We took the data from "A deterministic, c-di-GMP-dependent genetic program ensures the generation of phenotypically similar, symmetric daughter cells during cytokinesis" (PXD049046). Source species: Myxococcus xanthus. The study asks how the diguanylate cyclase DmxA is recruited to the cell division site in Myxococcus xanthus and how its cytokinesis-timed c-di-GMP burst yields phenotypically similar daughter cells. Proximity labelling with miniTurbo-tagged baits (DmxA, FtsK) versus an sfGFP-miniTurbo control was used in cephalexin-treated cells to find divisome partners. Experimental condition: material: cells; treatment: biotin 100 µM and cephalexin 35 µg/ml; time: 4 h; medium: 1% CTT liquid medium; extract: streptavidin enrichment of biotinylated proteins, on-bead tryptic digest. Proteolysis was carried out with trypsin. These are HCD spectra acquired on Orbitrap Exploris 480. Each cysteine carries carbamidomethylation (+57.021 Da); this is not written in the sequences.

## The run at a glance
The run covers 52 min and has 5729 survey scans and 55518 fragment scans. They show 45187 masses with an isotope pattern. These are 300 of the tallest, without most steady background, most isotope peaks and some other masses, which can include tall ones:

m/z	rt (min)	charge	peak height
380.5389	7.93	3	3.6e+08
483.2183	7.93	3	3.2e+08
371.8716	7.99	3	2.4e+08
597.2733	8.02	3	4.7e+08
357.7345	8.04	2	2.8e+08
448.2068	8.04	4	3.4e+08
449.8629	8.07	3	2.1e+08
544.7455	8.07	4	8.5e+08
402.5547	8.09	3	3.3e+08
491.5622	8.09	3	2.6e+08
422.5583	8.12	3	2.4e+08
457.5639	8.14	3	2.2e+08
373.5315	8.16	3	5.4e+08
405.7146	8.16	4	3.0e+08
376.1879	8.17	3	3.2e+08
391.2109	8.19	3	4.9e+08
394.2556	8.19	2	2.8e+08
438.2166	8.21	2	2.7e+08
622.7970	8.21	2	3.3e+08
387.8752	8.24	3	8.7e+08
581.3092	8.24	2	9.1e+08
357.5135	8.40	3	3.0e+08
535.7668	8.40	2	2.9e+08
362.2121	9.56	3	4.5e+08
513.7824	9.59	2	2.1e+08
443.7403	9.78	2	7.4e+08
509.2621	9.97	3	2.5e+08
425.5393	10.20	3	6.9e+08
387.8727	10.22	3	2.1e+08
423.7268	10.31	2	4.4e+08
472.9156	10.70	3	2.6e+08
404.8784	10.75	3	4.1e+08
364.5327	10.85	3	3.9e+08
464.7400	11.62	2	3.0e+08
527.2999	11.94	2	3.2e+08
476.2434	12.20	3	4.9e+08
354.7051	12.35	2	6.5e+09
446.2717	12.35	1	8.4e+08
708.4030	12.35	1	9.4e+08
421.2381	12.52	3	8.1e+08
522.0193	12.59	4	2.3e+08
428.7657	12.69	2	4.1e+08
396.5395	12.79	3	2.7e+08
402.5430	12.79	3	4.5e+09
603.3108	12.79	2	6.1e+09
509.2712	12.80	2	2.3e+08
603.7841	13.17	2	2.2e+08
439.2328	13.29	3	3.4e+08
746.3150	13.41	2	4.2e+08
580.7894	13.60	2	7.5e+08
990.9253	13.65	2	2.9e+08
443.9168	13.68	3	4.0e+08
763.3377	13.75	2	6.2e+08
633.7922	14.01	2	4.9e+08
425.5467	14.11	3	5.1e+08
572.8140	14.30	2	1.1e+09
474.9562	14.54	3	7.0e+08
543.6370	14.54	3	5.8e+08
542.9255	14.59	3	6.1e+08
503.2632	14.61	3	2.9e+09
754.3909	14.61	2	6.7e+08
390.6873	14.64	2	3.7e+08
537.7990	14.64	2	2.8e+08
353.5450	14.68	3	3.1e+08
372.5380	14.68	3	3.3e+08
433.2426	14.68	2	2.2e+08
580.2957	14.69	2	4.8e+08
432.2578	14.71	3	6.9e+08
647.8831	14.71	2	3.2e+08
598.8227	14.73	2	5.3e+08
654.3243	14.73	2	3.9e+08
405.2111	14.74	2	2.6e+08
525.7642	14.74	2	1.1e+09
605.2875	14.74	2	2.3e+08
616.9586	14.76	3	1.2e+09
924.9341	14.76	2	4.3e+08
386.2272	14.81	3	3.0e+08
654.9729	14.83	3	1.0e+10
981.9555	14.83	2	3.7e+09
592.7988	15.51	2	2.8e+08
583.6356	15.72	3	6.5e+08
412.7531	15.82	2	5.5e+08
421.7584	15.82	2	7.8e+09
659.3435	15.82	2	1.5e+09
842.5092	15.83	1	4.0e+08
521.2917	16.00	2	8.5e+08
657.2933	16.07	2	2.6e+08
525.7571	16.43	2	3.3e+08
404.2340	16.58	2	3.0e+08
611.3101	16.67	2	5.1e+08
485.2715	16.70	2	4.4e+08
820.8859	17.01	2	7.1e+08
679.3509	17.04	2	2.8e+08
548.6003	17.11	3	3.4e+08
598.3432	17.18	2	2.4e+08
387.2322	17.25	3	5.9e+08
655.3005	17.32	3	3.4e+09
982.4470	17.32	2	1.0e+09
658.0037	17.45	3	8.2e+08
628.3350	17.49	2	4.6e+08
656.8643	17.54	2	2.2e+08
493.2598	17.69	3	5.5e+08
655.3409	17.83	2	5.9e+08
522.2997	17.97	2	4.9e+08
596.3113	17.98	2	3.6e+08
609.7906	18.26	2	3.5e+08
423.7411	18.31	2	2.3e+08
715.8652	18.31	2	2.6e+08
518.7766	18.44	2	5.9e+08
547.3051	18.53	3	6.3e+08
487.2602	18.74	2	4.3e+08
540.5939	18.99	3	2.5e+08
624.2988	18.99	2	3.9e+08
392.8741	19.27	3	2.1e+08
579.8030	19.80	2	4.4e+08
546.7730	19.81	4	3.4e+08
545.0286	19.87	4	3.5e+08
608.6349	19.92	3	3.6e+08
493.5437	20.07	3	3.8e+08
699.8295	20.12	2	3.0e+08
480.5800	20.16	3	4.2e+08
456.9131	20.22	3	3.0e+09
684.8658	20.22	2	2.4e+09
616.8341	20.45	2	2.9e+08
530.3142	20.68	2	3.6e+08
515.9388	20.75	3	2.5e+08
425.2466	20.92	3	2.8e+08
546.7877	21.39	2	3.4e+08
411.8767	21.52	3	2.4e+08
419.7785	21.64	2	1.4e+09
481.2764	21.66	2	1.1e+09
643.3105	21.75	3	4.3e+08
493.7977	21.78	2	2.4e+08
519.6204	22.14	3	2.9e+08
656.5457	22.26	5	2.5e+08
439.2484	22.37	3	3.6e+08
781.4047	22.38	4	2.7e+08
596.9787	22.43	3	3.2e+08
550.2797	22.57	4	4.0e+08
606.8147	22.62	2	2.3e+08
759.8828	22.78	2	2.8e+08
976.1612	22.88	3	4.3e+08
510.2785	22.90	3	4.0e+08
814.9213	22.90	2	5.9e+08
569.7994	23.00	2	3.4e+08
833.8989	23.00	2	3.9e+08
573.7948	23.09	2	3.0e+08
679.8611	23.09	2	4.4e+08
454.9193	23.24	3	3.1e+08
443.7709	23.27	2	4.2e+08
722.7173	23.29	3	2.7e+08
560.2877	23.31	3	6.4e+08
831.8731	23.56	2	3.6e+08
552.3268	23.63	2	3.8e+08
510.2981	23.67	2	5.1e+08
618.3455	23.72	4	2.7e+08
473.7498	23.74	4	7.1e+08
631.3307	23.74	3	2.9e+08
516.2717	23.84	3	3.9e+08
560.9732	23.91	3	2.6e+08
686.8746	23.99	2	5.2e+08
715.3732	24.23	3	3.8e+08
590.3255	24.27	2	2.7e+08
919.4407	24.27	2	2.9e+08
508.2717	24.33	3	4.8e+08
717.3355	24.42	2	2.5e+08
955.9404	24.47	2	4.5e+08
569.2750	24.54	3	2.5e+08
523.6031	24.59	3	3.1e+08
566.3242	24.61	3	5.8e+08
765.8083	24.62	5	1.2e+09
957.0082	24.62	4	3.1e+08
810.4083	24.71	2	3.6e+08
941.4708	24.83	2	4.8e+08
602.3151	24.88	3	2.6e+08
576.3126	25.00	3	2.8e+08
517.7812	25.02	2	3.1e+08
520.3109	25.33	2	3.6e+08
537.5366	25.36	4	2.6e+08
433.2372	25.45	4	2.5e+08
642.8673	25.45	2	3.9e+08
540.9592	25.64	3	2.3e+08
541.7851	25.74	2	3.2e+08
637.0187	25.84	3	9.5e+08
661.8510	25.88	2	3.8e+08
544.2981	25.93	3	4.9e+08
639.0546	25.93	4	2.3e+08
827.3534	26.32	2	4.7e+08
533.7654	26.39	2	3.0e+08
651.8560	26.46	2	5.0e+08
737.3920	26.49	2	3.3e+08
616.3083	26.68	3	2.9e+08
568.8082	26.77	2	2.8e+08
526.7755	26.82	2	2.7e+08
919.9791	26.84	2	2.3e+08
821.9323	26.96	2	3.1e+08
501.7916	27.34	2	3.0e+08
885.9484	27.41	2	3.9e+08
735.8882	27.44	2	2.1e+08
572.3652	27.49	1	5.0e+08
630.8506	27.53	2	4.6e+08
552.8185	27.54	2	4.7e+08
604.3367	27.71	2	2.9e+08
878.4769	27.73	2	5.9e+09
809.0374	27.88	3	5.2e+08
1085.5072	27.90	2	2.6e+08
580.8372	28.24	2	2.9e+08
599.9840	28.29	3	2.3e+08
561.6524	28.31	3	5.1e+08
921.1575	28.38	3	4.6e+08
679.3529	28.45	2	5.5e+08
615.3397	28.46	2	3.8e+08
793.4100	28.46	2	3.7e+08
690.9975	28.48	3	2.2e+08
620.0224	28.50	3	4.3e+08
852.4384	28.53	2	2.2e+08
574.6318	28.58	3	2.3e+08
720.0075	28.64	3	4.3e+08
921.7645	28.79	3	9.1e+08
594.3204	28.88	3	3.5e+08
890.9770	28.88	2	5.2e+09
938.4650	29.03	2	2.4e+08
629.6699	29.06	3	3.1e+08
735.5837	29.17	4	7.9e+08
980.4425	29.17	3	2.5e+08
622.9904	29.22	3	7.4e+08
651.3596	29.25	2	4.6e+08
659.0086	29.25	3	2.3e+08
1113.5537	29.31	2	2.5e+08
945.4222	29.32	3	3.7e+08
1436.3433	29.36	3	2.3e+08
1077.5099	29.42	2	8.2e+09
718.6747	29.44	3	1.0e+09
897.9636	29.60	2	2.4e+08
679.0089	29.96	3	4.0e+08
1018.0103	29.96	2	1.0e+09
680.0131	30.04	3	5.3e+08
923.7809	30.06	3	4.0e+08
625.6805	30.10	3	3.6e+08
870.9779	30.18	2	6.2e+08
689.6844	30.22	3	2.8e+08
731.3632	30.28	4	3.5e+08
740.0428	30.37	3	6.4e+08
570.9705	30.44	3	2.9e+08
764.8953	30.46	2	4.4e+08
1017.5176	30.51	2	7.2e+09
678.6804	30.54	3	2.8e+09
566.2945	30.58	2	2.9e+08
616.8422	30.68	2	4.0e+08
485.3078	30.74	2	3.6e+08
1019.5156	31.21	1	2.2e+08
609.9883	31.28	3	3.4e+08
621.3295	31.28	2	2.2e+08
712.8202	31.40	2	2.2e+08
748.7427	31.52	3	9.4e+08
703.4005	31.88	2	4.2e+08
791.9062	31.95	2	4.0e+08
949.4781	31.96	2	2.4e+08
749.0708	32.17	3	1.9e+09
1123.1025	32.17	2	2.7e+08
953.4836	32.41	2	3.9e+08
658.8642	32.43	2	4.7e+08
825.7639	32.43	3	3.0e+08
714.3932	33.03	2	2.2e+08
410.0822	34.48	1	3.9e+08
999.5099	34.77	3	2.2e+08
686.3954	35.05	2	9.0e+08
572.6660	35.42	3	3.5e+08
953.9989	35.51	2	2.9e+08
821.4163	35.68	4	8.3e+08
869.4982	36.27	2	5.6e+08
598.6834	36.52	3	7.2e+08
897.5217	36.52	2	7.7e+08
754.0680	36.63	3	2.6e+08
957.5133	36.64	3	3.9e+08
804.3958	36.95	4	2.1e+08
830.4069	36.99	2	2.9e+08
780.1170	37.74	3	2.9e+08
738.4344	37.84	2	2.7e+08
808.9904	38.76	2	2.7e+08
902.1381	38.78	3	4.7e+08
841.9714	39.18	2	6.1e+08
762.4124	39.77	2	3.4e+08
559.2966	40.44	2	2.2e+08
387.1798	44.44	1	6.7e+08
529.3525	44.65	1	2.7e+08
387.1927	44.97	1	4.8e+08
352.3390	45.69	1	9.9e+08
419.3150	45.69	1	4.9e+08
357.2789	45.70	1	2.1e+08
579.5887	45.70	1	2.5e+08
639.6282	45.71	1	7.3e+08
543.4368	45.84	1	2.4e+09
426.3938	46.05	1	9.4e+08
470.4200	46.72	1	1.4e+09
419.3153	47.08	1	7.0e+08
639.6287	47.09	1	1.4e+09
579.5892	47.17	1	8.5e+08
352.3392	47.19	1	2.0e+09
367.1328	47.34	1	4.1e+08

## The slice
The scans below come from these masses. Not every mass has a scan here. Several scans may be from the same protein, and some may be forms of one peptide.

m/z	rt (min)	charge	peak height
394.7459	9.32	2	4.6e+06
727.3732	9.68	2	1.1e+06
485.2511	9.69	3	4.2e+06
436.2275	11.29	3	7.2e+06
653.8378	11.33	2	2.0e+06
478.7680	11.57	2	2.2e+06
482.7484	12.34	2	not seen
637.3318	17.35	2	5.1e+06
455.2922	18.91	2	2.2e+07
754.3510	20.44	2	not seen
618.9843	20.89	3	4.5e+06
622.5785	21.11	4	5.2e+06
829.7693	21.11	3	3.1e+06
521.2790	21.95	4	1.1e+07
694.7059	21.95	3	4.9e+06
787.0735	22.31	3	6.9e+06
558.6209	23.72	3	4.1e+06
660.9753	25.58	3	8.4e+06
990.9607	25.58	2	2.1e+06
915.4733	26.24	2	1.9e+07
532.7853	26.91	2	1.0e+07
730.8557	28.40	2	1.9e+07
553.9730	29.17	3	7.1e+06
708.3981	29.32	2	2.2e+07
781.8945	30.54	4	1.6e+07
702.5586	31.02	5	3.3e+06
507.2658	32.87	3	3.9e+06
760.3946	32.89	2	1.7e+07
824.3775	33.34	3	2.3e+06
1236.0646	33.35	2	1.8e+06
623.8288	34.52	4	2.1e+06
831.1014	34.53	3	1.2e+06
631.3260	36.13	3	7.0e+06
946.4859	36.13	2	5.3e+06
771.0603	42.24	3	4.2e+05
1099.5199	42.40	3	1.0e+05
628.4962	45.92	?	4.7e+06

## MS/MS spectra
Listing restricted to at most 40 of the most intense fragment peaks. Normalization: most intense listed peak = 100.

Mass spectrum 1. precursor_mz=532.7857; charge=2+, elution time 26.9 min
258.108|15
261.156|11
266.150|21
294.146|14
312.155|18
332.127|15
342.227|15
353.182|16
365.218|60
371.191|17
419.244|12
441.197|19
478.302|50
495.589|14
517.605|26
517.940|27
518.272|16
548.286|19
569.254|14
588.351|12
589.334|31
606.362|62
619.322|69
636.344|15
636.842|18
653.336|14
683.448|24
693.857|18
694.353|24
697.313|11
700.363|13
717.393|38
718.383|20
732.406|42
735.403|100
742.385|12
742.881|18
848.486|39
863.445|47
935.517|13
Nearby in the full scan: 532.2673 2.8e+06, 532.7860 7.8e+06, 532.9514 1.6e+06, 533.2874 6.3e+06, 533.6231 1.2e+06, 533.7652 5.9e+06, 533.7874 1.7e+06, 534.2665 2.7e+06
Candidate sequences:
#1 ESLEQLFAK - very strong, 99%
Source protein: Translation initiation factor IF-2 (infB, Q1DAM6)
Labelled peaks: internal EQ at 258.108 | b3-H2O at 312.155 | internal LEQ-H2O at 353.182 | y3 at 365.218 | internal LEQ at 371.191 | b4-H2O at 441.197 | y4 at 478.302 | b5-H2O at 569.254 | y5-NH3 at 589.334 | y5 at 606.362 | y6-H2O at 717.393 | y6-NH3 at 718.383 | y6 at 735.403 | y7 at 848.486 | y8 at 935.517

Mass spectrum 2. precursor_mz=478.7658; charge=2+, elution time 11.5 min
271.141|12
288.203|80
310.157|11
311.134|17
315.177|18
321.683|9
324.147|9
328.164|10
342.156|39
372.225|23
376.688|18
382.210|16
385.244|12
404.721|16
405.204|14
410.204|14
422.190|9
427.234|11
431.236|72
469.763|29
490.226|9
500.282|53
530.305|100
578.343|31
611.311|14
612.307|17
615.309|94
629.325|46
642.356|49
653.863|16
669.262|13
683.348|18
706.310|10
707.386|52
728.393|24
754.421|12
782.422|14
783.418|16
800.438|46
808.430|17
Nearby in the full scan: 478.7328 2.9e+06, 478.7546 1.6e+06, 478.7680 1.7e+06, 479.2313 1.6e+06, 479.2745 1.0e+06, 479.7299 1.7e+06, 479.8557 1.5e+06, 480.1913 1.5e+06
Candidate sequences:
#1 GVGNVVGGAAR - very strong, 99%
Source protein: DUF676 domain-containing protein (MXAN_2037, Q1DAQ6)
Labelled peaks: internal VGN at 271.141 | b4-NH3 at 311.134 | b4 at 328.164 | b5-NH3 at 410.204 | b5 at 427.234 | y5 at 431.236 | prec-H2O^2 at 469.763 | y6 at 530.305 | a10 at 754.421 | b10 at 782.422 | y9-NH3 at 783.418 | y9 at 800.438

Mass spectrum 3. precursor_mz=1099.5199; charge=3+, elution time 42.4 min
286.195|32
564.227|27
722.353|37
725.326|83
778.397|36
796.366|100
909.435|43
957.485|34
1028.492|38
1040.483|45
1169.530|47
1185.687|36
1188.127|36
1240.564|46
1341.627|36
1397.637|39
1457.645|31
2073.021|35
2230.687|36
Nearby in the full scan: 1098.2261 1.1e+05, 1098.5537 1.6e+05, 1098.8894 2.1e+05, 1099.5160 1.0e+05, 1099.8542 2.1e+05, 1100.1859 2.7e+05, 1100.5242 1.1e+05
Candidate sequences:
#1 LMGLGK[Biotin]MATANQLVDADTAEMIAGDYGWK - very weak, 35%
#2 anything else - moderate, 65%
Source protein: Translation initiation factor IF-2 (infB, Q1DAM6), if the peptide is right
Labelled peaks: y6 at 725.326 | b13^2 at 778.397 | y7 at 796.366 | y8 at 909.435 | b7 at 957.485 | b8 at 1028.492 | y9 at 1040.483 | y10 at 1169.530 | y11 at 1240.564 | y12 at 1341.627

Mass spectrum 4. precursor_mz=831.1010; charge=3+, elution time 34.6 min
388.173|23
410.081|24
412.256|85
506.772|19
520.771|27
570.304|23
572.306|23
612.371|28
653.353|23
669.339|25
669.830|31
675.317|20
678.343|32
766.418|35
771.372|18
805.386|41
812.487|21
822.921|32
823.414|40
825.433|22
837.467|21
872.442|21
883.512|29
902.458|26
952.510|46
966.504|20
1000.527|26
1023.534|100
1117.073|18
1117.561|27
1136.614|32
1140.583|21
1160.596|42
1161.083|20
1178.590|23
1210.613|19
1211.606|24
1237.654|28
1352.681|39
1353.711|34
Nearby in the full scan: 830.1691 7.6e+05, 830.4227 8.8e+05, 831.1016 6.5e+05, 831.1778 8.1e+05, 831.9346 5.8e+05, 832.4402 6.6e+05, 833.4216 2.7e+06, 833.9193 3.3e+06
Candidate sequences:
#1 DKLDKGTNPAVDTLADALYTELK - weak, 45%
#2 DKLDKGTNPAVDTLADALYTEIK - weak, 45%
The sequence fits with Ile and with Leu.
Source protein: DUF676 domain-containing protein (MXAN_2037, Q1DAQ6)
Labelled peaks (first sequence): b10^2 at 520.771 | b11^2 at 570.304 | y5 at 653.353 | b13-H2O^2 at 669.339 | b13-NH3^2 at 669.830 | b13^2 at 678.343 | prec-NH3^3 at 825.433 | y7 at 837.467 | b8 at 872.442 | y8 at 952.510 | y9 at 1023.534 | y10 at 1136.614 | y11 at 1237.654 | y12 at 1352.681

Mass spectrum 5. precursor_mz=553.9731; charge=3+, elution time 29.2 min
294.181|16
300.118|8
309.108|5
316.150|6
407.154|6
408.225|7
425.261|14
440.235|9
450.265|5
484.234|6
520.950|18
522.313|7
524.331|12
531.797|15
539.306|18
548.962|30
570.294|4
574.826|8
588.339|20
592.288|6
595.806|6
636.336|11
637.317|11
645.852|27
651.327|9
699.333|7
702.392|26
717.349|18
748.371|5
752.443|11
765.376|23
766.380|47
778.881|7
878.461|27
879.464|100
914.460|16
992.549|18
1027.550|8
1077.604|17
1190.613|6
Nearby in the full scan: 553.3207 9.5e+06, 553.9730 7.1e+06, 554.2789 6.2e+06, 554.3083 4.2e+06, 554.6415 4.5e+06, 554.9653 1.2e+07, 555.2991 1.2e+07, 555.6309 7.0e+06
Candidate sequences:
#1 VPSDIAPDLDLVHLR - strong, 90%
Source protein: Tetratricopeptide repeat protein (BHS09_22855, A0AAE6KTT7)
Labelled peaks: y3 at 425.261 | y14^3 at 520.950 | y4 at 524.331 | y9^2 at 539.306 | y10^2 at 574.826 | y6 at 752.443 | y9 at 1077.604
Probably mixed in: NLDQYISKEFEFK, 3+, precursor 554.28. Ions: y2 at 294.181 | y4 at 570.294 | y5 at 699.333 | y7 at 914.460 | y8 at 1027.550 | y9 at 1190.613

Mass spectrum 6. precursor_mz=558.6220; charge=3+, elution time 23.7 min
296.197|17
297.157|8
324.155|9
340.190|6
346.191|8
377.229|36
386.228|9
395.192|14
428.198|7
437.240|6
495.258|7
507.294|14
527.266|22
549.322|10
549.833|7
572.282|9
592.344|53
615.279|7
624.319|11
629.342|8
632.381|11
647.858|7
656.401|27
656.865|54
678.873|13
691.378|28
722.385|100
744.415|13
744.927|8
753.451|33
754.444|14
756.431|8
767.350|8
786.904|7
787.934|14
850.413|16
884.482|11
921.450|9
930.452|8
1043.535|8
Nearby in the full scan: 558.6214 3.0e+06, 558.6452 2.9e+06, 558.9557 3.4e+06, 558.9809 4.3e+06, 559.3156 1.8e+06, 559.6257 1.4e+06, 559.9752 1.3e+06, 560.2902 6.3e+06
Candidate sequences:
#1 TEMEGLLEPIRTER - strong, 90%
Source protein: Translation initiation factor IF-2 (infB, Q1DAM6)
Labelled peaks: y6^2 at 386.228 | y8^2 at 507.294 | y10^2 at 592.344 | y11-H2O^2 at 647.858 | y11^2 at 656.865 | y12^2 at 722.385 | y13^2 at 786.904
Probably mixed in: VPAQMPPEAPPELVAK, 3+, precursor 558.64. Ions: b5 at 527.266 | b6 at 624.319 | y6 at 656.401 | y7 at 753.451 | b8 at 850.413 | b9 at 921.450

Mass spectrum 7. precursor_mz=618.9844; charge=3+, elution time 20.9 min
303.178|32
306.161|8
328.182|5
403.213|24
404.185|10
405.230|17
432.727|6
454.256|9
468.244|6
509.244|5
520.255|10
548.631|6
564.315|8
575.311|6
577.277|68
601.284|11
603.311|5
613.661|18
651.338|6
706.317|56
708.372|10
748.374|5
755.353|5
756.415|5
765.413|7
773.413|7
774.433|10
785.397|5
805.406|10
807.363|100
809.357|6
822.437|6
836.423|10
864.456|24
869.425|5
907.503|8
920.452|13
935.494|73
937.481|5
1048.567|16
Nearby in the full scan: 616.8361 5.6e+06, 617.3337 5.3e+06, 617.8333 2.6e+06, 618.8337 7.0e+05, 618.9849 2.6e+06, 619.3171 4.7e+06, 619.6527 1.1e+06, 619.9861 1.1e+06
Candidate sequences:
#1 VEVVHSGVGAITEGDVMR - very strong, 99%
Source protein: Translation initiation factor IF-2 (infB, Q1DAM6)
Labelled peaks: y2 at 306.161 | b3 at 328.182 | y7^2 at 404.185 | y3 at 405.230 | b9^2 at 432.727 | b10^2 at 468.244 | y4 at 520.255 | b5 at 564.315 | b12^2 at 575.311 | y5 at 577.277 | b6 at 651.338 | y6 at 706.317 | b7 at 708.372 | y16-NH3^2 at 805.406 | y7 at 807.363 | b9 at 864.456 | y17-H2O^2 at 869.425 | a10 at 907.503 | y8 at 920.452 | b10 at 935.494 | b11 at 1048.567

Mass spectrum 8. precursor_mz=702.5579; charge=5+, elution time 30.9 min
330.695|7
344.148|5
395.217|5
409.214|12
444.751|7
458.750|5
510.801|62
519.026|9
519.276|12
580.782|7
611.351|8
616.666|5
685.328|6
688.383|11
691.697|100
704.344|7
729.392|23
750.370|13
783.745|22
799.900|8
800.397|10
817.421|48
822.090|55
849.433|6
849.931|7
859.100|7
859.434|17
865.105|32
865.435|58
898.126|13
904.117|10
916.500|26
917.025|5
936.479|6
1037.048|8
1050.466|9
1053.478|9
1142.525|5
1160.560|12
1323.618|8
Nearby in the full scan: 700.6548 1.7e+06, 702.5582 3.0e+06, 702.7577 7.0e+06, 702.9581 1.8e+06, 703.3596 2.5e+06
Candidate sequences:
#1 IDRVGFEVEDYLPEVETRPEDERPRPPVVA - strong, 90%
Source protein: Translation initiation factor IF-2 (infB, Q1DAM6)
Labelled peaks: internal VED at 344.148 | b7^2 at 409.214 | b8^2 at 458.750 | y9^2 at 510.801 | b10^2 at 580.782 | b6 at 688.383 | y18^3 at 691.697 | y19^3 at 729.392 | y20^3 at 783.745 | b7-NH3 at 800.397 | b7 at 817.421 | y21^3 at 822.090 | y22^3 at 865.105 | y22^3+i at 865.435 | y23^3 at 898.126 | b8 at 916.500 | y18^2 at 1037.048 | b10 at 1160.560 | b11 at 1323.618

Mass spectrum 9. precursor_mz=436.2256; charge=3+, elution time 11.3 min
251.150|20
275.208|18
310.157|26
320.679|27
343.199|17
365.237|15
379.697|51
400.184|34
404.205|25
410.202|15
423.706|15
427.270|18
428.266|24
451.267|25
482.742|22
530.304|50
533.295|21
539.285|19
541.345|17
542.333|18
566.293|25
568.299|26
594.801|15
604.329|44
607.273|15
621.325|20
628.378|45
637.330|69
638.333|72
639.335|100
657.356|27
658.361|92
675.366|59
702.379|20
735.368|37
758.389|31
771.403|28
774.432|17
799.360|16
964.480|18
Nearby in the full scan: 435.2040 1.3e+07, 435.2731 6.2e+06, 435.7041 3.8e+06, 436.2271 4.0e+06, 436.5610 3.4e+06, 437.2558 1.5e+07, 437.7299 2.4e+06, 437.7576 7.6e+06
Candidate sequences:
#1 TQITQMAEEKK - very strong, 99%
Source protein: Translation initiation factor IF-2 (infB, Q1DAM6)
Labelled peaks: y2 at 275.208 | b3 at 343.199 | y7-NH3^2 at 423.706 | y8^2 at 482.742 | y4 at 533.295 | y9^2 at 539.285 | y10-NH3^2 at 594.801 | y5 at 604.329 | y6 at 735.368 | y8 at 964.480

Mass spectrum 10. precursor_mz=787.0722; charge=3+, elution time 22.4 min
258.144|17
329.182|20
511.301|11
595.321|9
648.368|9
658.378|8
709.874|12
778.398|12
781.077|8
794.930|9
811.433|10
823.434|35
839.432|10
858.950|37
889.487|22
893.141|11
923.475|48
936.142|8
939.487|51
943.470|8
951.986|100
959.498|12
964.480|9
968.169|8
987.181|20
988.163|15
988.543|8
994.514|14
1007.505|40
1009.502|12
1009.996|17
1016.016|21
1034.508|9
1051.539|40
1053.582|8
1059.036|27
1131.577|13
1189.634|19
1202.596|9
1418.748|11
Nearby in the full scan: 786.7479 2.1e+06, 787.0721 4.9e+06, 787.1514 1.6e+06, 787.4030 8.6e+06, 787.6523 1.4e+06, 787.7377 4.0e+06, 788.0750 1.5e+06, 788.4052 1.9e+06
Candidate sequences:
#1 ASVAQGEAGGITQHIGAYSITTAR - very strong, 99%
Source protein: Translation initiation factor IF-2 (infB, Q1DAM6)
Labelled peaks: b3 at 258.144 | b4 at 329.182 | y11^2 at 595.321 | y6 at 648.368 | y13^2 at 709.874 | prec-H2O^3 at 781.077 | y15^2 at 794.930 | y7 at 811.433 | y16^2 at 823.434 | y17^2 at 858.950 | y18^2 at 923.475 | y9 at 939.487 | y19-NH3^2 at 943.470 | y19^2 at 951.986 | y20-NH3^2 at 1007.505 | y20^2 at 1016.016 | y21^2 at 1051.539 | y11 at 1189.634 | y13 at 1418.748

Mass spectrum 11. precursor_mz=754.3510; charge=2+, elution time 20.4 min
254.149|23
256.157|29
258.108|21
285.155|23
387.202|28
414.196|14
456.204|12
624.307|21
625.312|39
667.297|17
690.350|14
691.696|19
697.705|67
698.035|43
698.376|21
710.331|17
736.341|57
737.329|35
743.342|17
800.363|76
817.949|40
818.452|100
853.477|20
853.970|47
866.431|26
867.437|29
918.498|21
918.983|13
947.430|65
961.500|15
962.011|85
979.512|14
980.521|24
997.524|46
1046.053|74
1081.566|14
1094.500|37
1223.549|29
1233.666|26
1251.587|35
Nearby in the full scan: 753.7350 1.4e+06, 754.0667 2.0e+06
Candidate sequences:
#1 GVQEFFGGGNQPDR - strong, 90%
Source protein: DUF676 domain-containing protein (MXAN_2037, Q1DAQ6)
Labelled peaks: b3 at 285.155 | y3 at 387.202 | b4 at 414.196 | y12-H2O^2 at 667.297 | y7 at 743.342 | y8 at 800.363 | y9 at 947.430 | y10 at 1094.500 | y11 at 1223.549

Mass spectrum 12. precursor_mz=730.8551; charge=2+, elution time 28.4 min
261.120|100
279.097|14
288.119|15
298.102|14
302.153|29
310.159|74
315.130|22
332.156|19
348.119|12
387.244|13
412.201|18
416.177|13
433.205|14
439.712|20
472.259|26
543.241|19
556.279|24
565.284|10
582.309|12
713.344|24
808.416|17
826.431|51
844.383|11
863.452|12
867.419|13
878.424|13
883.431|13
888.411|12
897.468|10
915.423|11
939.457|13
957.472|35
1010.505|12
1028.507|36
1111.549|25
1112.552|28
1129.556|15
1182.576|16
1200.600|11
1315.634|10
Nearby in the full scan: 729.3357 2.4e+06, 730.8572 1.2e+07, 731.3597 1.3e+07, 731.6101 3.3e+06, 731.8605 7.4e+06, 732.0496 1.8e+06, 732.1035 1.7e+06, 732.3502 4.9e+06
Candidate sequences:
#1 LMGLGK[Biotin]MATANQ - strong, 90%
Source protein: Translation initiation factor IF-2 (infB, Q1DAM6)
Labelled peaks: y2 at 261.120 | b3 at 302.153 | y3-NH3 at 315.130 | y3 at 332.156 | internal GK[Biotin] at 412.201 | y4-NH3 at 416.177 | y4 at 433.205 | b5 at 472.259 | internal GK[Biotin]M at 543.241 | b9-H2O^2 at 556.279 | b9^2 at 565.284 | internal GLGK[Biotin] at 582.309 | b6-H2O at 808.416 | b6 at 826.431 | b7-H2O at 939.457 | b7 at 957.472 | b8-H2O at 1010.505 | b8 at 1028.507 | b9-H2O at 1111.549 | b9-H2O+i at 1112.552 | b9 at 1129.556 | b10-H2O at 1182.576 | b10 at 1200.600

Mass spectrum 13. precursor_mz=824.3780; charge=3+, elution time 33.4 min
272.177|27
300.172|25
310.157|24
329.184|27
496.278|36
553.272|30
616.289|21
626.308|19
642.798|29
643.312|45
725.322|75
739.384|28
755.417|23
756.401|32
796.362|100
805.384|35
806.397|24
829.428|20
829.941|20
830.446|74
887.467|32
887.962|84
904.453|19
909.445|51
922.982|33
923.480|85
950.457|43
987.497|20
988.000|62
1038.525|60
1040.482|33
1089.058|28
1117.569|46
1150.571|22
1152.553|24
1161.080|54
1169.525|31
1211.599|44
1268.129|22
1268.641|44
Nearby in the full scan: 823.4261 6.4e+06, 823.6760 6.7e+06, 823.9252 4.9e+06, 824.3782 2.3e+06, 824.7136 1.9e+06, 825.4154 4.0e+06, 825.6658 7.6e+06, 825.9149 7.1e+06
Candidate sequences:
#1 MATANQLVDADTAEMIAGDYGWK - strong, 90%
Source protein: Translation initiation factor IF-2 (infB, Q1DAM6)
Labelled peaks: y4 at 553.272 | y6 at 725.322 | y7 at 796.362 | b8 at 829.428 | y8 at 909.445 | y9 at 1040.482 | y10 at 1169.525

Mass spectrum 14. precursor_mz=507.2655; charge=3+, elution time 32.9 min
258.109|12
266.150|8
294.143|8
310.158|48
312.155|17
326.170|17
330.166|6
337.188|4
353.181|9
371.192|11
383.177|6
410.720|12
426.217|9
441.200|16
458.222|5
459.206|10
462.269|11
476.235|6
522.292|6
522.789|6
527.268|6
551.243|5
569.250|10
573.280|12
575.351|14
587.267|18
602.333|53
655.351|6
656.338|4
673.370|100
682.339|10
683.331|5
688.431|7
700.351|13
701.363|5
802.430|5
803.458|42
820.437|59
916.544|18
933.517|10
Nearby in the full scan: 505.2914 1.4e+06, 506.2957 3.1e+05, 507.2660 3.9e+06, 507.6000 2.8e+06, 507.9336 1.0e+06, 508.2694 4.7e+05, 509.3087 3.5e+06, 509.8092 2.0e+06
Candidate sequences:
#1 ESLEQLFAK[Biotin]TK - strong, 90%
Source protein: Translation initiation factor IF-2 (infB, Q1DAM6)
Labelled peaks: internal EQ at 258.109 | b3-H2O at 312.155 | b3 at 330.166 | y4^2 at 337.188 | internal LEQ-H2O at 353.181 | internal LEQ at 371.192 | y5^2 at 410.720 | internal AK[Biotin] at 426.217 | b4-H2O at 441.200 | internal SLEQ at 458.222 | b4 at 459.206 | y7-H2O^2 at 522.292 | y7-H2O^2+i at 522.789 | b5-H2O at 569.250 | internal FAK[Biotin] at 573.280 | b5 at 587.267 | y3 at 602.333 | y4-H2O at 655.351 | y4-NH3 at 656.338 | y4 at 673.370 | b6-H2O at 682.339 | b6-NH3 at 683.331 | b6 at 700.351 | y5-H2O at 802.430 | y5 at 820.437 | y6 at 933.517

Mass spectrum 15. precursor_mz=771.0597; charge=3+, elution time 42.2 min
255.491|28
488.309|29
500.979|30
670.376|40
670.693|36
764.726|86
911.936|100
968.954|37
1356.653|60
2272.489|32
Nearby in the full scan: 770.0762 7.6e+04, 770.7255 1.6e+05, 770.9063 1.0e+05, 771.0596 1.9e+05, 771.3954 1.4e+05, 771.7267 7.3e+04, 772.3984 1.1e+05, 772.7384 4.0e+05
Candidate sequences: not identified

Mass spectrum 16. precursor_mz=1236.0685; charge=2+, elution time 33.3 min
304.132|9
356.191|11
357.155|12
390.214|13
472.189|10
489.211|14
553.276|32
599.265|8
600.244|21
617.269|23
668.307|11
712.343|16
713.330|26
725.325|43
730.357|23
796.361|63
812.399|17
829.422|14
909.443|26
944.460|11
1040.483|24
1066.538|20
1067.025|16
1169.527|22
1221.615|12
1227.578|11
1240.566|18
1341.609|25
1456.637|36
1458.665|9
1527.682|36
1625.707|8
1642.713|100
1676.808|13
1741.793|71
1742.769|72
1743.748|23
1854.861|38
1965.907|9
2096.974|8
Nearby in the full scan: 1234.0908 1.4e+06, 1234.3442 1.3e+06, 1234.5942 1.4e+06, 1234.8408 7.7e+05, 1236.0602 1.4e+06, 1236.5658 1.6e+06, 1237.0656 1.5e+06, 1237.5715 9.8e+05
The same neutral mass as scan 13, at another charge and at about the same time. The peaks in common include scan 13's b8, y4, y6, y7, y8, y9 and y10.
Candidate sequences:
#1 MATANQLVDADTAEMIAGDYGWK - very strong, 99%
Source protein: Translation initiation factor IF-2 (infB, Q1DAM6)
Labelled peaks: b3 at 304.132 | internal NQL at 356.191 | b4-H2O at 357.155 | y3 at 390.214 | b5-NH3 at 472.189 | b5 at 489.211 | y4 at 553.276 | b6-H2O at 599.265 | b6-NH3 at 600.244 | b6 at 617.269 | y5 at 668.307 | b7-H2O at 712.343 | b7-NH3 at 713.330 | y6 at 725.325 | b7 at 730.357 | y7 at 796.361 | b8-NH3 at 812.399 | b8 at 829.422 | y8 at 909.443 | b9 at 944.460 | y9 at 1040.483 | y10 at 1169.527 | y11 at 1240.566 | y12 at 1341.609 | y13 at 1456.637 | y14 at 1527.682 | y15 at 1642.713 | y16 at 1741.793 | y17 at 1854.861 | y18-NH3 at 1965.907 | y19 at 2096.974

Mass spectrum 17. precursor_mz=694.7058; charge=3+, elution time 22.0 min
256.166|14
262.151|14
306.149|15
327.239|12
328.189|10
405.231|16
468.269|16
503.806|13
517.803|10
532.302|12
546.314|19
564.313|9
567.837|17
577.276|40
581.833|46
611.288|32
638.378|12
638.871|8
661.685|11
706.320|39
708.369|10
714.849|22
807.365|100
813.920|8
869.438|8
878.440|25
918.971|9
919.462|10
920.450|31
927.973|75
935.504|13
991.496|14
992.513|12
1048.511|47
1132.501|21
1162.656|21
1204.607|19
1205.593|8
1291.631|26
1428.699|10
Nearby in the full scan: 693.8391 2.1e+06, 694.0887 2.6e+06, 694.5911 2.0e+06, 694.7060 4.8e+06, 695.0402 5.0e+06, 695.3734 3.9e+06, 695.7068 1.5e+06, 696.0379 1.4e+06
Relative to scan 7, this peptide measures about 227.16 Da heavier. Recurring here: scan 7's y3, y5, y6, y7 and y8. Moved by the same mass, divided by the ion's charge: scan 7's b9^2 to 546.314 (b11^2 here), b10 to 1162.656 (b12 here), b10^2 to 581.833 (b12^2 here).
Candidate sequences:
#1 VKVEVVHSGVGAITEGDVMR - very strong, 99%
Source protein: Translation initiation factor IF-2 (infB, Q1DAM6)
Labelled peaks: b3 at 327.239 | internal VEV at 328.189 | y3 at 405.231 | b9^2 at 468.269 | b10^2 at 517.803 | b11^2 at 546.314 | y5 at 577.276 | b12^2 at 581.833 | b13^2 at 638.378 | y19^3 at 661.685 | y6 at 706.320 | y14^2 at 714.849 | y7 at 807.365 | y16^2 at 813.920 | y17-H2O^2 at 869.438 | y17^2 at 878.440 | y18-H2O^2 at 918.971 | y18-NH3^2 at 919.462 | y8 at 920.450 | y18^2 at 927.973 | y9 at 991.496 | y10 at 1048.511 | b12 at 1162.656 | y12 at 1204.607 | y13 at 1291.631 | y14 at 1428.699

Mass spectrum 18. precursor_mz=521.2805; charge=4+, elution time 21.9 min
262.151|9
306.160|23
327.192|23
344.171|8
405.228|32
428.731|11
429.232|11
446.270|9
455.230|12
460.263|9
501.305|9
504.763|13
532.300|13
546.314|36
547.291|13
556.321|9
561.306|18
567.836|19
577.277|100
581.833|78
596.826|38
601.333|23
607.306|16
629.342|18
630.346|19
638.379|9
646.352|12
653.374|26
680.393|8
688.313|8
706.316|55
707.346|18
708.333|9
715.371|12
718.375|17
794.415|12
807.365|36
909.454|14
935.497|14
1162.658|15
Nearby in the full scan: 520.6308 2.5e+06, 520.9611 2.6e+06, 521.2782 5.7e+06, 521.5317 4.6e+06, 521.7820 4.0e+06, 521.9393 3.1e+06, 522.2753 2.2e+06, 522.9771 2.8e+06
Same neutral mass as scan 17, at another charge and at about the same time. Shared peaks include that scan's b11^2, b12, b12^2, b13^2, y3, y5, y6 and y7.
Candidate sequences:
#1 VKVEVVHSGVGAITEGDVMR - strong, 90%
Source protein: Translation initiation factor IF-2 (infB, Q1DAM6)
Labelled peaks: y2 at 306.160 | y3 at 405.228 | b11^2 at 546.314 | y5 at 577.277 | b12^2 at 581.833 | b13^2 at 638.379 | y6-H2O at 688.313 | y6 at 706.316 | y7 at 807.365 | b12 at 1162.658

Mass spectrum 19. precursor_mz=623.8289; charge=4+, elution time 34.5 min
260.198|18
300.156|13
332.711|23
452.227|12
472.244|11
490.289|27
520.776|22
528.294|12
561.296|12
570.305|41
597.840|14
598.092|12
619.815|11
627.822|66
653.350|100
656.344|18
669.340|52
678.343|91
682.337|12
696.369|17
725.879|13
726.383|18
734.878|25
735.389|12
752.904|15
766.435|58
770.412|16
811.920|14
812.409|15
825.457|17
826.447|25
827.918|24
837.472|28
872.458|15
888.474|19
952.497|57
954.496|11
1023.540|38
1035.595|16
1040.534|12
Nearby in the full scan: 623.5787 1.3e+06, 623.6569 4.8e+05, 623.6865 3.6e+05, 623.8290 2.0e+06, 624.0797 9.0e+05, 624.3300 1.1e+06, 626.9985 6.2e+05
Candidate sequences:
#1 DKLDKGTNPAVDTLADALYTEIK as its M+1 isotope - strong, 95%
Source protein: DUF676 domain-containing protein (MXAN_2037, Q1DAQ6)
Labelled peaks: y2 at 260.198 | internal LAD at 300.156 | b4 at 472.244 | y4 at 490.289 | b10^2 at 520.776 | b11-H2O^2 at 561.296 | b11^2 at 570.305 | b12^2 at 627.822 | y5 at 653.350 | b13-H2O^2 at 669.340 | b13^2 at 678.343 | b14-H2O^2 at 725.879 | y13^2 at 726.383 | b14^2 at 734.878 | y14-H2O^2 at 752.904 | y6 at 766.435 | b15^2 at 770.412 | b16^2 at 827.918 | y7 at 837.472 | b8 at 872.458 | y8 at 952.497 | y9 at 1023.540 | b10 at 1040.534

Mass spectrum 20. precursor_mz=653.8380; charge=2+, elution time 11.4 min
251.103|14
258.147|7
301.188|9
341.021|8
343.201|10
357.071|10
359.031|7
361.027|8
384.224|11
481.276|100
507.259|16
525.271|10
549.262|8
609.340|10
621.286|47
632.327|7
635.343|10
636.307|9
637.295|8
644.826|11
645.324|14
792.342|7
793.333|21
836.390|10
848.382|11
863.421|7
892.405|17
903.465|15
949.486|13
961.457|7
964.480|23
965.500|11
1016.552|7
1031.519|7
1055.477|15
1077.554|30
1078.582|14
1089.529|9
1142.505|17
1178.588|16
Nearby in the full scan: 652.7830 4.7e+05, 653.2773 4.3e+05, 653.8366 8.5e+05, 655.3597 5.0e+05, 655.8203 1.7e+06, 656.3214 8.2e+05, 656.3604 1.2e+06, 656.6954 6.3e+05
Candidate sequences:
#1 TQITQMAEEKK - strong, 90%
Source protein: Translation initiation factor IF-2 (infB, Q1DAM6)
Labelled peaks: b3 at 343.201 | prec-H2O^2 at 644.826 | prec-NH3^2 at 645.324 | y7 at 863.421 | y8 at 964.480 | y9 at 1077.554

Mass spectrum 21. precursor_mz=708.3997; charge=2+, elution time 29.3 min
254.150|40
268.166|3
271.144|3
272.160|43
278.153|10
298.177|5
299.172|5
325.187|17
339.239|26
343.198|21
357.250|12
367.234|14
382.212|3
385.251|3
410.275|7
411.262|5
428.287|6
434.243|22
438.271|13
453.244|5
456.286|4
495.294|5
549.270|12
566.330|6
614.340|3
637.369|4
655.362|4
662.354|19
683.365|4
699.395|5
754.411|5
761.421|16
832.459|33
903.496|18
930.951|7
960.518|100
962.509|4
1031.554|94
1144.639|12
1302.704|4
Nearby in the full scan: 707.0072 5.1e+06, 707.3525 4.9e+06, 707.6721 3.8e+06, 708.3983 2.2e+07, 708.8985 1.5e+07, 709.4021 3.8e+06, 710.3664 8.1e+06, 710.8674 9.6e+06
Candidate sequences:
#1 LGTIAGAAVLDGVMK - very strong, 99%
Source protein: Translation initiation factor IF-2 (infB, Q1DAM6)
Labelled peaks: b3-H2O at 254.150 | b3 at 272.160 | y2 at 278.153 | internal GAAV at 299.172 | internal GTIA at 343.198 | b4-H2O at 367.234 | a5 at 428.287 | y4 at 434.243 | b5-H2O at 438.271 | b5 at 456.286 | b6-H2O at 495.294 | y5 at 549.270 | b7-H2O at 566.330 | y13-H2O^2 at 614.340 | b8-H2O at 637.369 | y6 at 662.354 | prec-H2O^2 at 699.395 | y7 at 761.421 | y8 at 832.459 | y9 at 903.496 | y10 at 960.518 | y11 at 1031.554 | y12 at 1144.639 | y14 at 1302.704

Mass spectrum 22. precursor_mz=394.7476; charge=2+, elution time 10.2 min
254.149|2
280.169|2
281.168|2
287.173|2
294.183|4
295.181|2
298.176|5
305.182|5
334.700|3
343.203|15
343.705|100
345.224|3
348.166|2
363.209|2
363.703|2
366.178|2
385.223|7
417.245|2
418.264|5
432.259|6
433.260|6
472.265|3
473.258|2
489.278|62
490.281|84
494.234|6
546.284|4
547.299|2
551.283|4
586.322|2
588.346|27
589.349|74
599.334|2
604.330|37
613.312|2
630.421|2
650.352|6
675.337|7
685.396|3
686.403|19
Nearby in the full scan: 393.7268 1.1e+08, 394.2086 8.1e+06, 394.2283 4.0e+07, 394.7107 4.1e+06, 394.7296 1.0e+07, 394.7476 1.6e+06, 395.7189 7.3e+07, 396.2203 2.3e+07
Candidate sequences:
#1 SAELIKK - weak, 60%
#2 anything else - weak, 40%
Source protein: Translation initiation factor IF-2 (infB, Q1DAM6), if the peptide is right
Labelled peaks: y5 at 630.421
Probably mixed in: TPVGSGIR, 2+, precursor 393.73. Ions: b3 at 298.176 | y3 at 345.224 | y4 at 432.259 | y5 at 489.278 | y6 at 588.346 | y7 at 685.396

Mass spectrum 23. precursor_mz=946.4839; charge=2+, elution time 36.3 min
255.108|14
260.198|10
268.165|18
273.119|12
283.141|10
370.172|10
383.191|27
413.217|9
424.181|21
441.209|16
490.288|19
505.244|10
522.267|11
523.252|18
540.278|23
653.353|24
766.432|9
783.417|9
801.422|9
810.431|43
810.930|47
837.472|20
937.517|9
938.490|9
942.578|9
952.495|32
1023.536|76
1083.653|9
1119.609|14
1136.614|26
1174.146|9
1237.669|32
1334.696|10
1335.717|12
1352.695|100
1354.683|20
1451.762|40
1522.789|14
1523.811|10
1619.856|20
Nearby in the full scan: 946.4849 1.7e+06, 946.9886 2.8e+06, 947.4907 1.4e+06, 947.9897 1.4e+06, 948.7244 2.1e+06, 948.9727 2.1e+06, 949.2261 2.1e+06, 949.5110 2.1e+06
Candidate sequences:
#1 GTNPAVDTLADALYTELK - weak, 50%
#2 GTNPAVDTLADALYTEIK - weak, 50%
The sequence fits with Ile and with Leu.
Source protein: DUF676 domain-containing protein (MXAN_2037, Q1DAQ6)
Labelled peaks (first sequence): b3-H2O at 255.108 | y2 at 260.198 | internal PAV at 268.165 | b3 at 273.119 | internal NPA at 283.141 | b4 at 370.172 | internal PAVD at 383.191 | a5 at 413.217 | b5-NH3 at 424.181 | b5 at 441.209 | y4 at 490.288 | b6-H2O at 522.267 | b6-NH3 at 523.252 | b6 at 540.278 | y5 at 653.353 | y6 at 766.432 | y15-H2O^2 at 801.422 | y15^2 at 810.431 | y15^2+i at 810.930 | y7 at 837.472 | y8 at 952.495 | y9 at 1023.536 | y10 at 1136.614 | y11 at 1237.669 | y12-H2O at 1334.696 | y12 at 1352.695 | y13 at 1451.762 | y14 at 1522.789 | y15 at 1619.856

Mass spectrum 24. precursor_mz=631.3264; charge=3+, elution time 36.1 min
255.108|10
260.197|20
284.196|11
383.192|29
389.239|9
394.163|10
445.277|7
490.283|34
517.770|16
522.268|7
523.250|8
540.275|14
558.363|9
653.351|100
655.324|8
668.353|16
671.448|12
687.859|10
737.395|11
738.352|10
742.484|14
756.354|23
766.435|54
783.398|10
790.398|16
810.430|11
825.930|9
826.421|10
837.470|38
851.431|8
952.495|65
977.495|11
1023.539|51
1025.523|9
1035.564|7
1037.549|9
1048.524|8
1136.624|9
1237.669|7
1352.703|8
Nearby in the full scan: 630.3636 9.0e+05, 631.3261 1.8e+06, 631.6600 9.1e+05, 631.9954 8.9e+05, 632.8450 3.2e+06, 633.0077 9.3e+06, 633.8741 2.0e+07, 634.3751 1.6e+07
Candidate sequences:
#1 GTNPAVDTLADALYTELK - weak, 50%
#2 GTNPAVDTLADALYTEIK - weak, 50%
The sequence fits with Ile and with Leu.
Source protein: DUF676 domain-containing protein (MXAN_2037, Q1DAQ6)
Labelled peaks (first sequence): b3-H2O at 255.108 | y2 at 260.197 | internal PAVD at 383.192 | y3 at 389.239 | internal YTE at 394.163 | y4 at 490.283 | b6-H2O at 522.268 | b6-NH3 at 523.250 | b6 at 540.275 | y5 at 653.351 | b8-H2O at 738.352 | b8 at 756.354 | y6 at 766.435 | y15^2 at 810.430 | y7 at 837.470 | b9-H2O at 851.431 | y8 at 952.495 | y9 at 1023.539 | y10 at 1136.624 | y11 at 1237.669 | y12 at 1352.703
Probably mixed in: IGLIGGGQIGGNLALLAVQK, 3+, precursor 631.38. Ions: b3 at 284.196 | y4 at 445.277 | y5 at 558.363 | y6 at 671.448 | y7 at 742.484

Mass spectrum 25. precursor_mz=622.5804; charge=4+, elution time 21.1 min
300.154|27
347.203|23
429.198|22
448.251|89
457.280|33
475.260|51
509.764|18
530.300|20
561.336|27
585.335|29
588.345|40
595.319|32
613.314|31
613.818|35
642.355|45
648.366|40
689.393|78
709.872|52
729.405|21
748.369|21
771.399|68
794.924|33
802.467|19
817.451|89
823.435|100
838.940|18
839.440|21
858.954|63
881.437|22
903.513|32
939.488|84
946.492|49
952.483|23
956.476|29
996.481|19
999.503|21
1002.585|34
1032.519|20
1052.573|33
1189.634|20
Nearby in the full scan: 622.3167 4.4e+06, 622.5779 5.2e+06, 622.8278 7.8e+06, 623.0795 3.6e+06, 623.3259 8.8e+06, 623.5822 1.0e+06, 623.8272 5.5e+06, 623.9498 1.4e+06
Relative to scan 10, this peptide measures about 128.10 Da heavier. The peaks in common include scan 10's y6, y9, y11, y11^2, y13^2, y15^2, y16^2 and y17^2. Shifted by that mass: that scan's b4 to 457.280 (b5 here).
Candidate sequences:
#1 KASVAQGEAGGITQHIGAYSITTAR - very strong, 99%
Source protein: Translation initiation factor IF-2 (infB, Q1DAM6)
Labelled peaks: y3 at 347.203 | y4 at 448.251 | b5 at 457.280 | y5 at 561.336 | b6 at 585.335 | y11^2 at 595.319 | b7 at 642.355 | y6 at 648.366 | y13^2 at 709.872 | b8 at 771.399 | y15^2 at 794.924 | y16^2 at 823.435 | b18^2 at 838.940 | b18^2+i at 839.440 | y17^2 at 858.954 | y9 at 939.488 | b11 at 956.476 | y10 at 1052.573 | y11 at 1189.634

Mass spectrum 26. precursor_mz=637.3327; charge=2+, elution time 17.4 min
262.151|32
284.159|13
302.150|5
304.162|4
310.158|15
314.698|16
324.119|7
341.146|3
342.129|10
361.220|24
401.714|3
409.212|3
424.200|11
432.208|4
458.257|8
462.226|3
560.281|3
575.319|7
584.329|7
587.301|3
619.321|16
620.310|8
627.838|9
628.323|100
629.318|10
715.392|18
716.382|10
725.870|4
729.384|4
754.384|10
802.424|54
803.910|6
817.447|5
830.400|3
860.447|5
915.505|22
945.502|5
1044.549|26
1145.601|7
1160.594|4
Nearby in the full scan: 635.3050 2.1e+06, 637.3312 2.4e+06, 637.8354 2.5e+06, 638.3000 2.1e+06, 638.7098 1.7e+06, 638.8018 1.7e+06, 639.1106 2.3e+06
Candidate sequences:
#1 QTELSK[Biotin]VSR - strong, 90%
Source protein: Translation initiation factor IF-2 (infB, Q1DAM6)
Labelled peaks: y2 at 262.151 | b3-H2O at 341.146 | b3-NH3 at 342.129 | y3 at 361.220 | y5^2 at 401.714 | y6^2 at 458.257 | prec-H2O^2 at 628.323 | y4 at 715.392 | y5 at 802.424 | y6 at 915.505 | y7 at 1044.549 | y8 at 1145.601

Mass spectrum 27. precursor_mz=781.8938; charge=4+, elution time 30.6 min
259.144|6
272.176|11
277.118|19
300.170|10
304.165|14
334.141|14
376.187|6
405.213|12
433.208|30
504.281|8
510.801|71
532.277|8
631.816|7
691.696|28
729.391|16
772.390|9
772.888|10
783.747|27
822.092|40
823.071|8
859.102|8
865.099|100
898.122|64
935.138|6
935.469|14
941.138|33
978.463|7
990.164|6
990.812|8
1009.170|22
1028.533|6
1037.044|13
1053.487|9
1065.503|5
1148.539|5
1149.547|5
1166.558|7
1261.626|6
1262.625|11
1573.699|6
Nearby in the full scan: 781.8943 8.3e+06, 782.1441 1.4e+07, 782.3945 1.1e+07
Compared with scan 8, this peptide measures about 384.21 Da lighter. Shared peaks include scan 8's y9^2, y18^2, y18^3, y19^3, y20^3, y21^3, y22^3 and y23^3. Moved by the same mass: scan 8's b7 to 433.208 (b4 here).
Candidate sequences:
#1 VGFEVEDYLPEVETRPEDERPRPPVVA - strong, 90%
Source protein: Translation initiation factor IF-2 (infB, Q1DAM6)
Labelled peaks: internal FE at 277.118 | b3 at 304.165 | internal GFE at 334.141 | internal FEV at 376.187 | a4 at 405.213 | b4 at 433.208 | a5 at 504.281 | y9^2 at 510.801 | b5 at 532.277 | y18^3 at 691.696 | y19^3 at 729.391 | y20^3 at 783.747 | y21^3 at 822.092 | y22^3 at 865.099 | y23^3 at 898.122 | y24^3 at 941.138 | y25^3 at 990.164 | y26^3 at 1009.170 | y18-NH3^2 at 1028.533 | y18^2 at 1037.044 | b10 at 1149.547

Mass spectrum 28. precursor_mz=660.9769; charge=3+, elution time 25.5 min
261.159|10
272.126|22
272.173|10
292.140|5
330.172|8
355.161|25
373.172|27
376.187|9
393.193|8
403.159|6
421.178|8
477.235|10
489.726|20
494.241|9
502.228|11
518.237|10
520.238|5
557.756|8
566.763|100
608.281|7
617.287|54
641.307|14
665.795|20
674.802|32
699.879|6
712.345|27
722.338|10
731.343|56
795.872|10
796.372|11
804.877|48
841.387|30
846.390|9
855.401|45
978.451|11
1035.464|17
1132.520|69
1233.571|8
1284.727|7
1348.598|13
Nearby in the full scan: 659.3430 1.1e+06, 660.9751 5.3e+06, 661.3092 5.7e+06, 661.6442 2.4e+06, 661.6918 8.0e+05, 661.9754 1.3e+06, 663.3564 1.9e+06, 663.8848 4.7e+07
Candidate sequences:
#1 GDVTFLDTPGHEAFTSMR - very strong, 99%
Source protein: Translation initiation factor IF-2 (infB, Q1DAM6)
Labelled peaks: internal FL at 261.159 | b3 at 272.126 | internal PGH at 292.140 | b4-H2O at 355.161 | b4 at 373.172 | internal FLD at 376.187 | y3 at 393.193 | internal TFLD at 477.235 | y8^2 at 489.726 | y4 at 494.241 | b5-H2O at 502.228 | y9^2 at 518.237 | b5 at 520.238 | y10-H2O^2 at 557.756 | y10^2 at 566.763 | y11-H2O^2 at 608.281 | y11^2 at 617.287 | y5 at 641.307 | y12-H2O^2 at 665.795 | y12^2 at 674.802 | y6 at 712.345 | y13-H2O^2 at 722.338 | y13^2 at 731.343 | y14-H2O^2 at 795.872 | y14-H2O^2+i at 796.372 | y14^2 at 804.877 | y7 at 841.387 | y15-H2O^2 at 846.390 | y15^2 at 855.401 | y8 at 978.451 | y9 at 1035.464 | y10 at 1132.520 | y11 at 1233.571 | y12 at 1348.598

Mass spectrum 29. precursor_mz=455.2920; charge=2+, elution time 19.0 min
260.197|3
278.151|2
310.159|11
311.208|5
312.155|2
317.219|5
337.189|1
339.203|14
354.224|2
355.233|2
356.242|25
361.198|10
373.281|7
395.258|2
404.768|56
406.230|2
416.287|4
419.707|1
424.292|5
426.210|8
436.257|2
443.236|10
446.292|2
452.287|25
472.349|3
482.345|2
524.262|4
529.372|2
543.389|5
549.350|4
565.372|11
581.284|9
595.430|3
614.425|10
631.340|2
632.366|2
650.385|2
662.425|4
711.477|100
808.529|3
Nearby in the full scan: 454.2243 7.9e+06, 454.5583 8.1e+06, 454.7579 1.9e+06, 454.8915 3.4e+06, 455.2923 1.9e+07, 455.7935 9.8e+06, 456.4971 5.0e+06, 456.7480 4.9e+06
Candidate sequences:
#1 TPPAAVLIK - strong, 85%
#2 TPPAAVLLK - very weak, 15%
The sequence fits with Ile and with Leu.
Source protein: Large ribosomal subunit protein uL11 (rplK, Q1D7U7)
Labelled peaks (first sequence): y2 at 260.197 | b3-H2O at 278.151 | internal PPAA at 337.189 | internal PAAV at 339.203 | internal AAVL at 355.233 | y7^2 at 356.242 | y3 at 373.281 | y8^2 at 404.768 | internal PPAAV at 436.257 | prec-H2O^2 at 446.292 | internal PAAVL at 452.287 | y4 at 472.349 | y5 at 543.389 | internal PAAVLI at 565.372 | y6 at 614.425 | b7 at 650.385 | y7 at 711.477 | y8 at 808.529

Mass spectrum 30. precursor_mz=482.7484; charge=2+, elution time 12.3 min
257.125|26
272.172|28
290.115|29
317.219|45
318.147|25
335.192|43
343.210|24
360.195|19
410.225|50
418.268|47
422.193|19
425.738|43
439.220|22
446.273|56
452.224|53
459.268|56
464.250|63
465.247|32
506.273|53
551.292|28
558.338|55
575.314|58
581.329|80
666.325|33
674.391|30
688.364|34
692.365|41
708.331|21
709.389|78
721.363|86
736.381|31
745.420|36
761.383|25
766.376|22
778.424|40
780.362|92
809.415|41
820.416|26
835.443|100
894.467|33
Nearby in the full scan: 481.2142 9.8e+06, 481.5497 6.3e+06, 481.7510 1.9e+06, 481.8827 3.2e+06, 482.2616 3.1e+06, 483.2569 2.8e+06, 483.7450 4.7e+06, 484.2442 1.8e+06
Candidate sequences:
#1 ALNDVYNR - strong, 90%
Source protein: DUF676 domain-containing protein (MXAN_2037, Q1DAQ6)
Labelled peaks: y3 at 452.224 | y4 at 551.292 | y5 at 666.325 | y6 at 780.362
Probably mixed in: AGQQYTLGK, 2+, precursor 483.26. Ions: b3 at 257.125 | y3 at 317.219 | y4 at 418.268 | y5 at 581.329 | y6 at 709.389 | y8 at 894.467

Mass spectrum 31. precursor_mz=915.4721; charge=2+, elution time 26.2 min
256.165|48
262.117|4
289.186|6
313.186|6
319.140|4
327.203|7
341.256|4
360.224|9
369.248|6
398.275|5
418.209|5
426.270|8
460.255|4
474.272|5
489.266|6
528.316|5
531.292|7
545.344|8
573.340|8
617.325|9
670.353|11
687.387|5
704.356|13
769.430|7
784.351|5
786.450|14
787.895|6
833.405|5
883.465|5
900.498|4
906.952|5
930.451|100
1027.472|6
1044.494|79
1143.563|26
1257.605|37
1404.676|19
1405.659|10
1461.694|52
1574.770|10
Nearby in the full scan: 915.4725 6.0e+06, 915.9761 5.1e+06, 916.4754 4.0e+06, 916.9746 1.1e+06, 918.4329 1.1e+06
Candidate sequences:
#1 GVVLGFNVNPESGAEAAAK - very strong, 99%
Source protein: Translation initiation factor IF-2 (infB, Q1DAM6)
Labelled peaks: b3 at 256.165 | internal FN at 262.117 | y3 at 289.186 | internal GFN at 319.140 | a4 at 341.256 | y4 at 360.224 | b4 at 369.248 | a5 at 398.275 | internal GFNV at 418.209 | b5 at 426.270 | y5 at 489.266 | a6 at 545.344 | b6 at 573.340 | y7 at 617.325 | b7-NH3 at 670.353 | b7 at 687.387 | y8 at 704.356 | b8-NH3 at 769.430 | b8 at 786.450 | y16^2 at 787.895 | y9 at 833.405 | b9-NH3 at 883.465 | b9 at 900.498 | prec-NH3^2 at 906.952 | y10 at 930.451 | y11-NH3 at 1027.472 | y11 at 1044.494 | y12 at 1143.563 | y13 at 1257.605 | y14 at 1404.676 | y15 at 1461.694 | y16 at 1574.770

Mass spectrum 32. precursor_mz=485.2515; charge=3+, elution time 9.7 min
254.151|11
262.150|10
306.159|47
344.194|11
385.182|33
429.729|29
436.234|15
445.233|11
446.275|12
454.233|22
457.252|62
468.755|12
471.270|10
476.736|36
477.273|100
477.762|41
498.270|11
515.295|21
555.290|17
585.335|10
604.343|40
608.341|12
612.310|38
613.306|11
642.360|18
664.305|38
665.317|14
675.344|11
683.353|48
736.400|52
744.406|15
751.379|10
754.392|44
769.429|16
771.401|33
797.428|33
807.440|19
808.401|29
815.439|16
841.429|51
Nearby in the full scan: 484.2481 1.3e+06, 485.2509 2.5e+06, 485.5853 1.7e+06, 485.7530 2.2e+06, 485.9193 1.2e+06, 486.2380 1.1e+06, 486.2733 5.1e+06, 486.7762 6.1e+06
Relative to scan 25, this peptide measures about 1033.56 Da lighter. Shared peaks include that scan's b6, b7 and b8.
Candidate sequences:
#1 KASVAQGEAGGITQH - very strong, 99%
Source protein: Translation initiation factor IF-2 (infB, Q1DAM6)
Labelled peaks: y3 at 385.182 | y4 at 498.270 | y5 at 555.290 | b6 at 585.335 | y6 at 612.310 | b7 at 642.360 | y7 at 683.353 | b8 at 771.401

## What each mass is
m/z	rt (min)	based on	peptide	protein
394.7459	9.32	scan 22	SAELIKK (uncertain)	infB, if the peptide is right
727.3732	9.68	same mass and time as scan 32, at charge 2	KASVAQGEAGGITQH	infB
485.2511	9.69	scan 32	KASVAQGEAGGITQH	infB
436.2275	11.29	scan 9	TQITQMAEEKK	infB
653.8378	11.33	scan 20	TQITQMAEEKK	infB
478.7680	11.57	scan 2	GVGNVVGGAAR	DUF676 domain-containing protein (Q1DAQ6)
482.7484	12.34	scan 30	ALNDVYNR	DUF676 domain-containing protein (Q1DAQ6)
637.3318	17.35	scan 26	QTELSK[Biotin]VSR	infB
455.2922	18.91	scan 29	TPPAAVLIK	rplK
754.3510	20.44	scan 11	GVQEFFGGGNQPDR	DUF676 domain-containing protein (Q1DAQ6)
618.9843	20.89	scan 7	VEVVHSGVGAITEGDVMR	infB
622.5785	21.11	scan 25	KASVAQGEAGGITQHIGAYSITTAR	infB
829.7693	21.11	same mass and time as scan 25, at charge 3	KASVAQGEAGGITQHIGAYSITTAR	infB
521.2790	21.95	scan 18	VKVEVVHSGVGAITEGDVMR	infB
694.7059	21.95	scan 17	VKVEVVHSGVGAITEGDVMR	infB
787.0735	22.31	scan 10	ASVAQGEAGGITQHIGAYSITTAR	infB
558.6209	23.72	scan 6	TEMEGLLEPIRTER	infB
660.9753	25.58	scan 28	GDVTFLDTPGHEAFTSMR	infB
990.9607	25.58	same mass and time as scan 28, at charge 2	GDVTFLDTPGHEAFTSMR	infB
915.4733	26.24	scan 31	GVVLGFNVNPESGAEAAAK	infB
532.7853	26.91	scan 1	ESLEQLFAK	infB
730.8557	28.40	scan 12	LMGLGK[Biotin]MATANQ	infB
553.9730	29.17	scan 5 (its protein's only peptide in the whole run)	VPSDIAPDLDLVHLR	Tetratricopeptide repeat protein (A0AAE6KTT7) (rests on one peptide)
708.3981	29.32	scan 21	LGTIAGAAVLDGVMK	infB
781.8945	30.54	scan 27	VGFEVEDYLPEVETRPEDERPRPPVVA	infB
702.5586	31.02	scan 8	IDRVGFEVEDYLPEVETRPEDERPRPPVVA	infB
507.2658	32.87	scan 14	ESLEQLFAK[Biotin]TK	infB
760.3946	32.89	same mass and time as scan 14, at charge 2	ESLEQLFAK[Biotin]TK	infB
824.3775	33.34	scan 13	MATANQLVDADTAEMIAGDYGWK	infB
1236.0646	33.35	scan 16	MATANQLVDADTAEMIAGDYGWK	infB
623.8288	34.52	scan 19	DKLDKGTNPAVDTLADALYTEIK as its M+1 isotope	DUF676 domain-containing protein (Q1DAQ6)
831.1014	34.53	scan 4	DKLDKGTNPAVDTLADALYTELK (I or L uncertain)	DUF676 domain-containing protein (Q1DAQ6)
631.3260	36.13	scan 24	GTNPAVDTLADALYTELK (I or L uncertain)	DUF676 domain-containing protein (Q1DAQ6)
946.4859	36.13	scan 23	GTNPAVDTLADALYTELK (I or L uncertain)	DUF676 domain-containing protein (Q1DAQ6)
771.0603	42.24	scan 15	unknown	-
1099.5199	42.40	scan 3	LMGLGK[Biotin]MATANQLVDADTAEMIAGDYGWK (only a guess)	infB, if the peptide is right
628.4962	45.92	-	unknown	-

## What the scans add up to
- Scans 1, 6, 7, 8, 9, 10, 12, 13, 14, 16, 17, 18, 20, 21, 25, 26, 27, 28, 31 and 32: 17 peptides of Translation initiation factor IF-2 (infB, Q1DAM6). These scans cover residues 480-490, 518-576, 594-636, 844-863, 898-917, 923-941, 962-975 and 991-1005 of its 1072 residues. Scans 3 and 22 may belong here too.
- Scans 2, 4, 11, 19, 23, 24 and 30: 6 peptides of DUF676 domain-containing protein (MXAN_2037, Q1DAQ6). These scans cover residues 64-88, 174-196 and 216-223 of its 332 residues.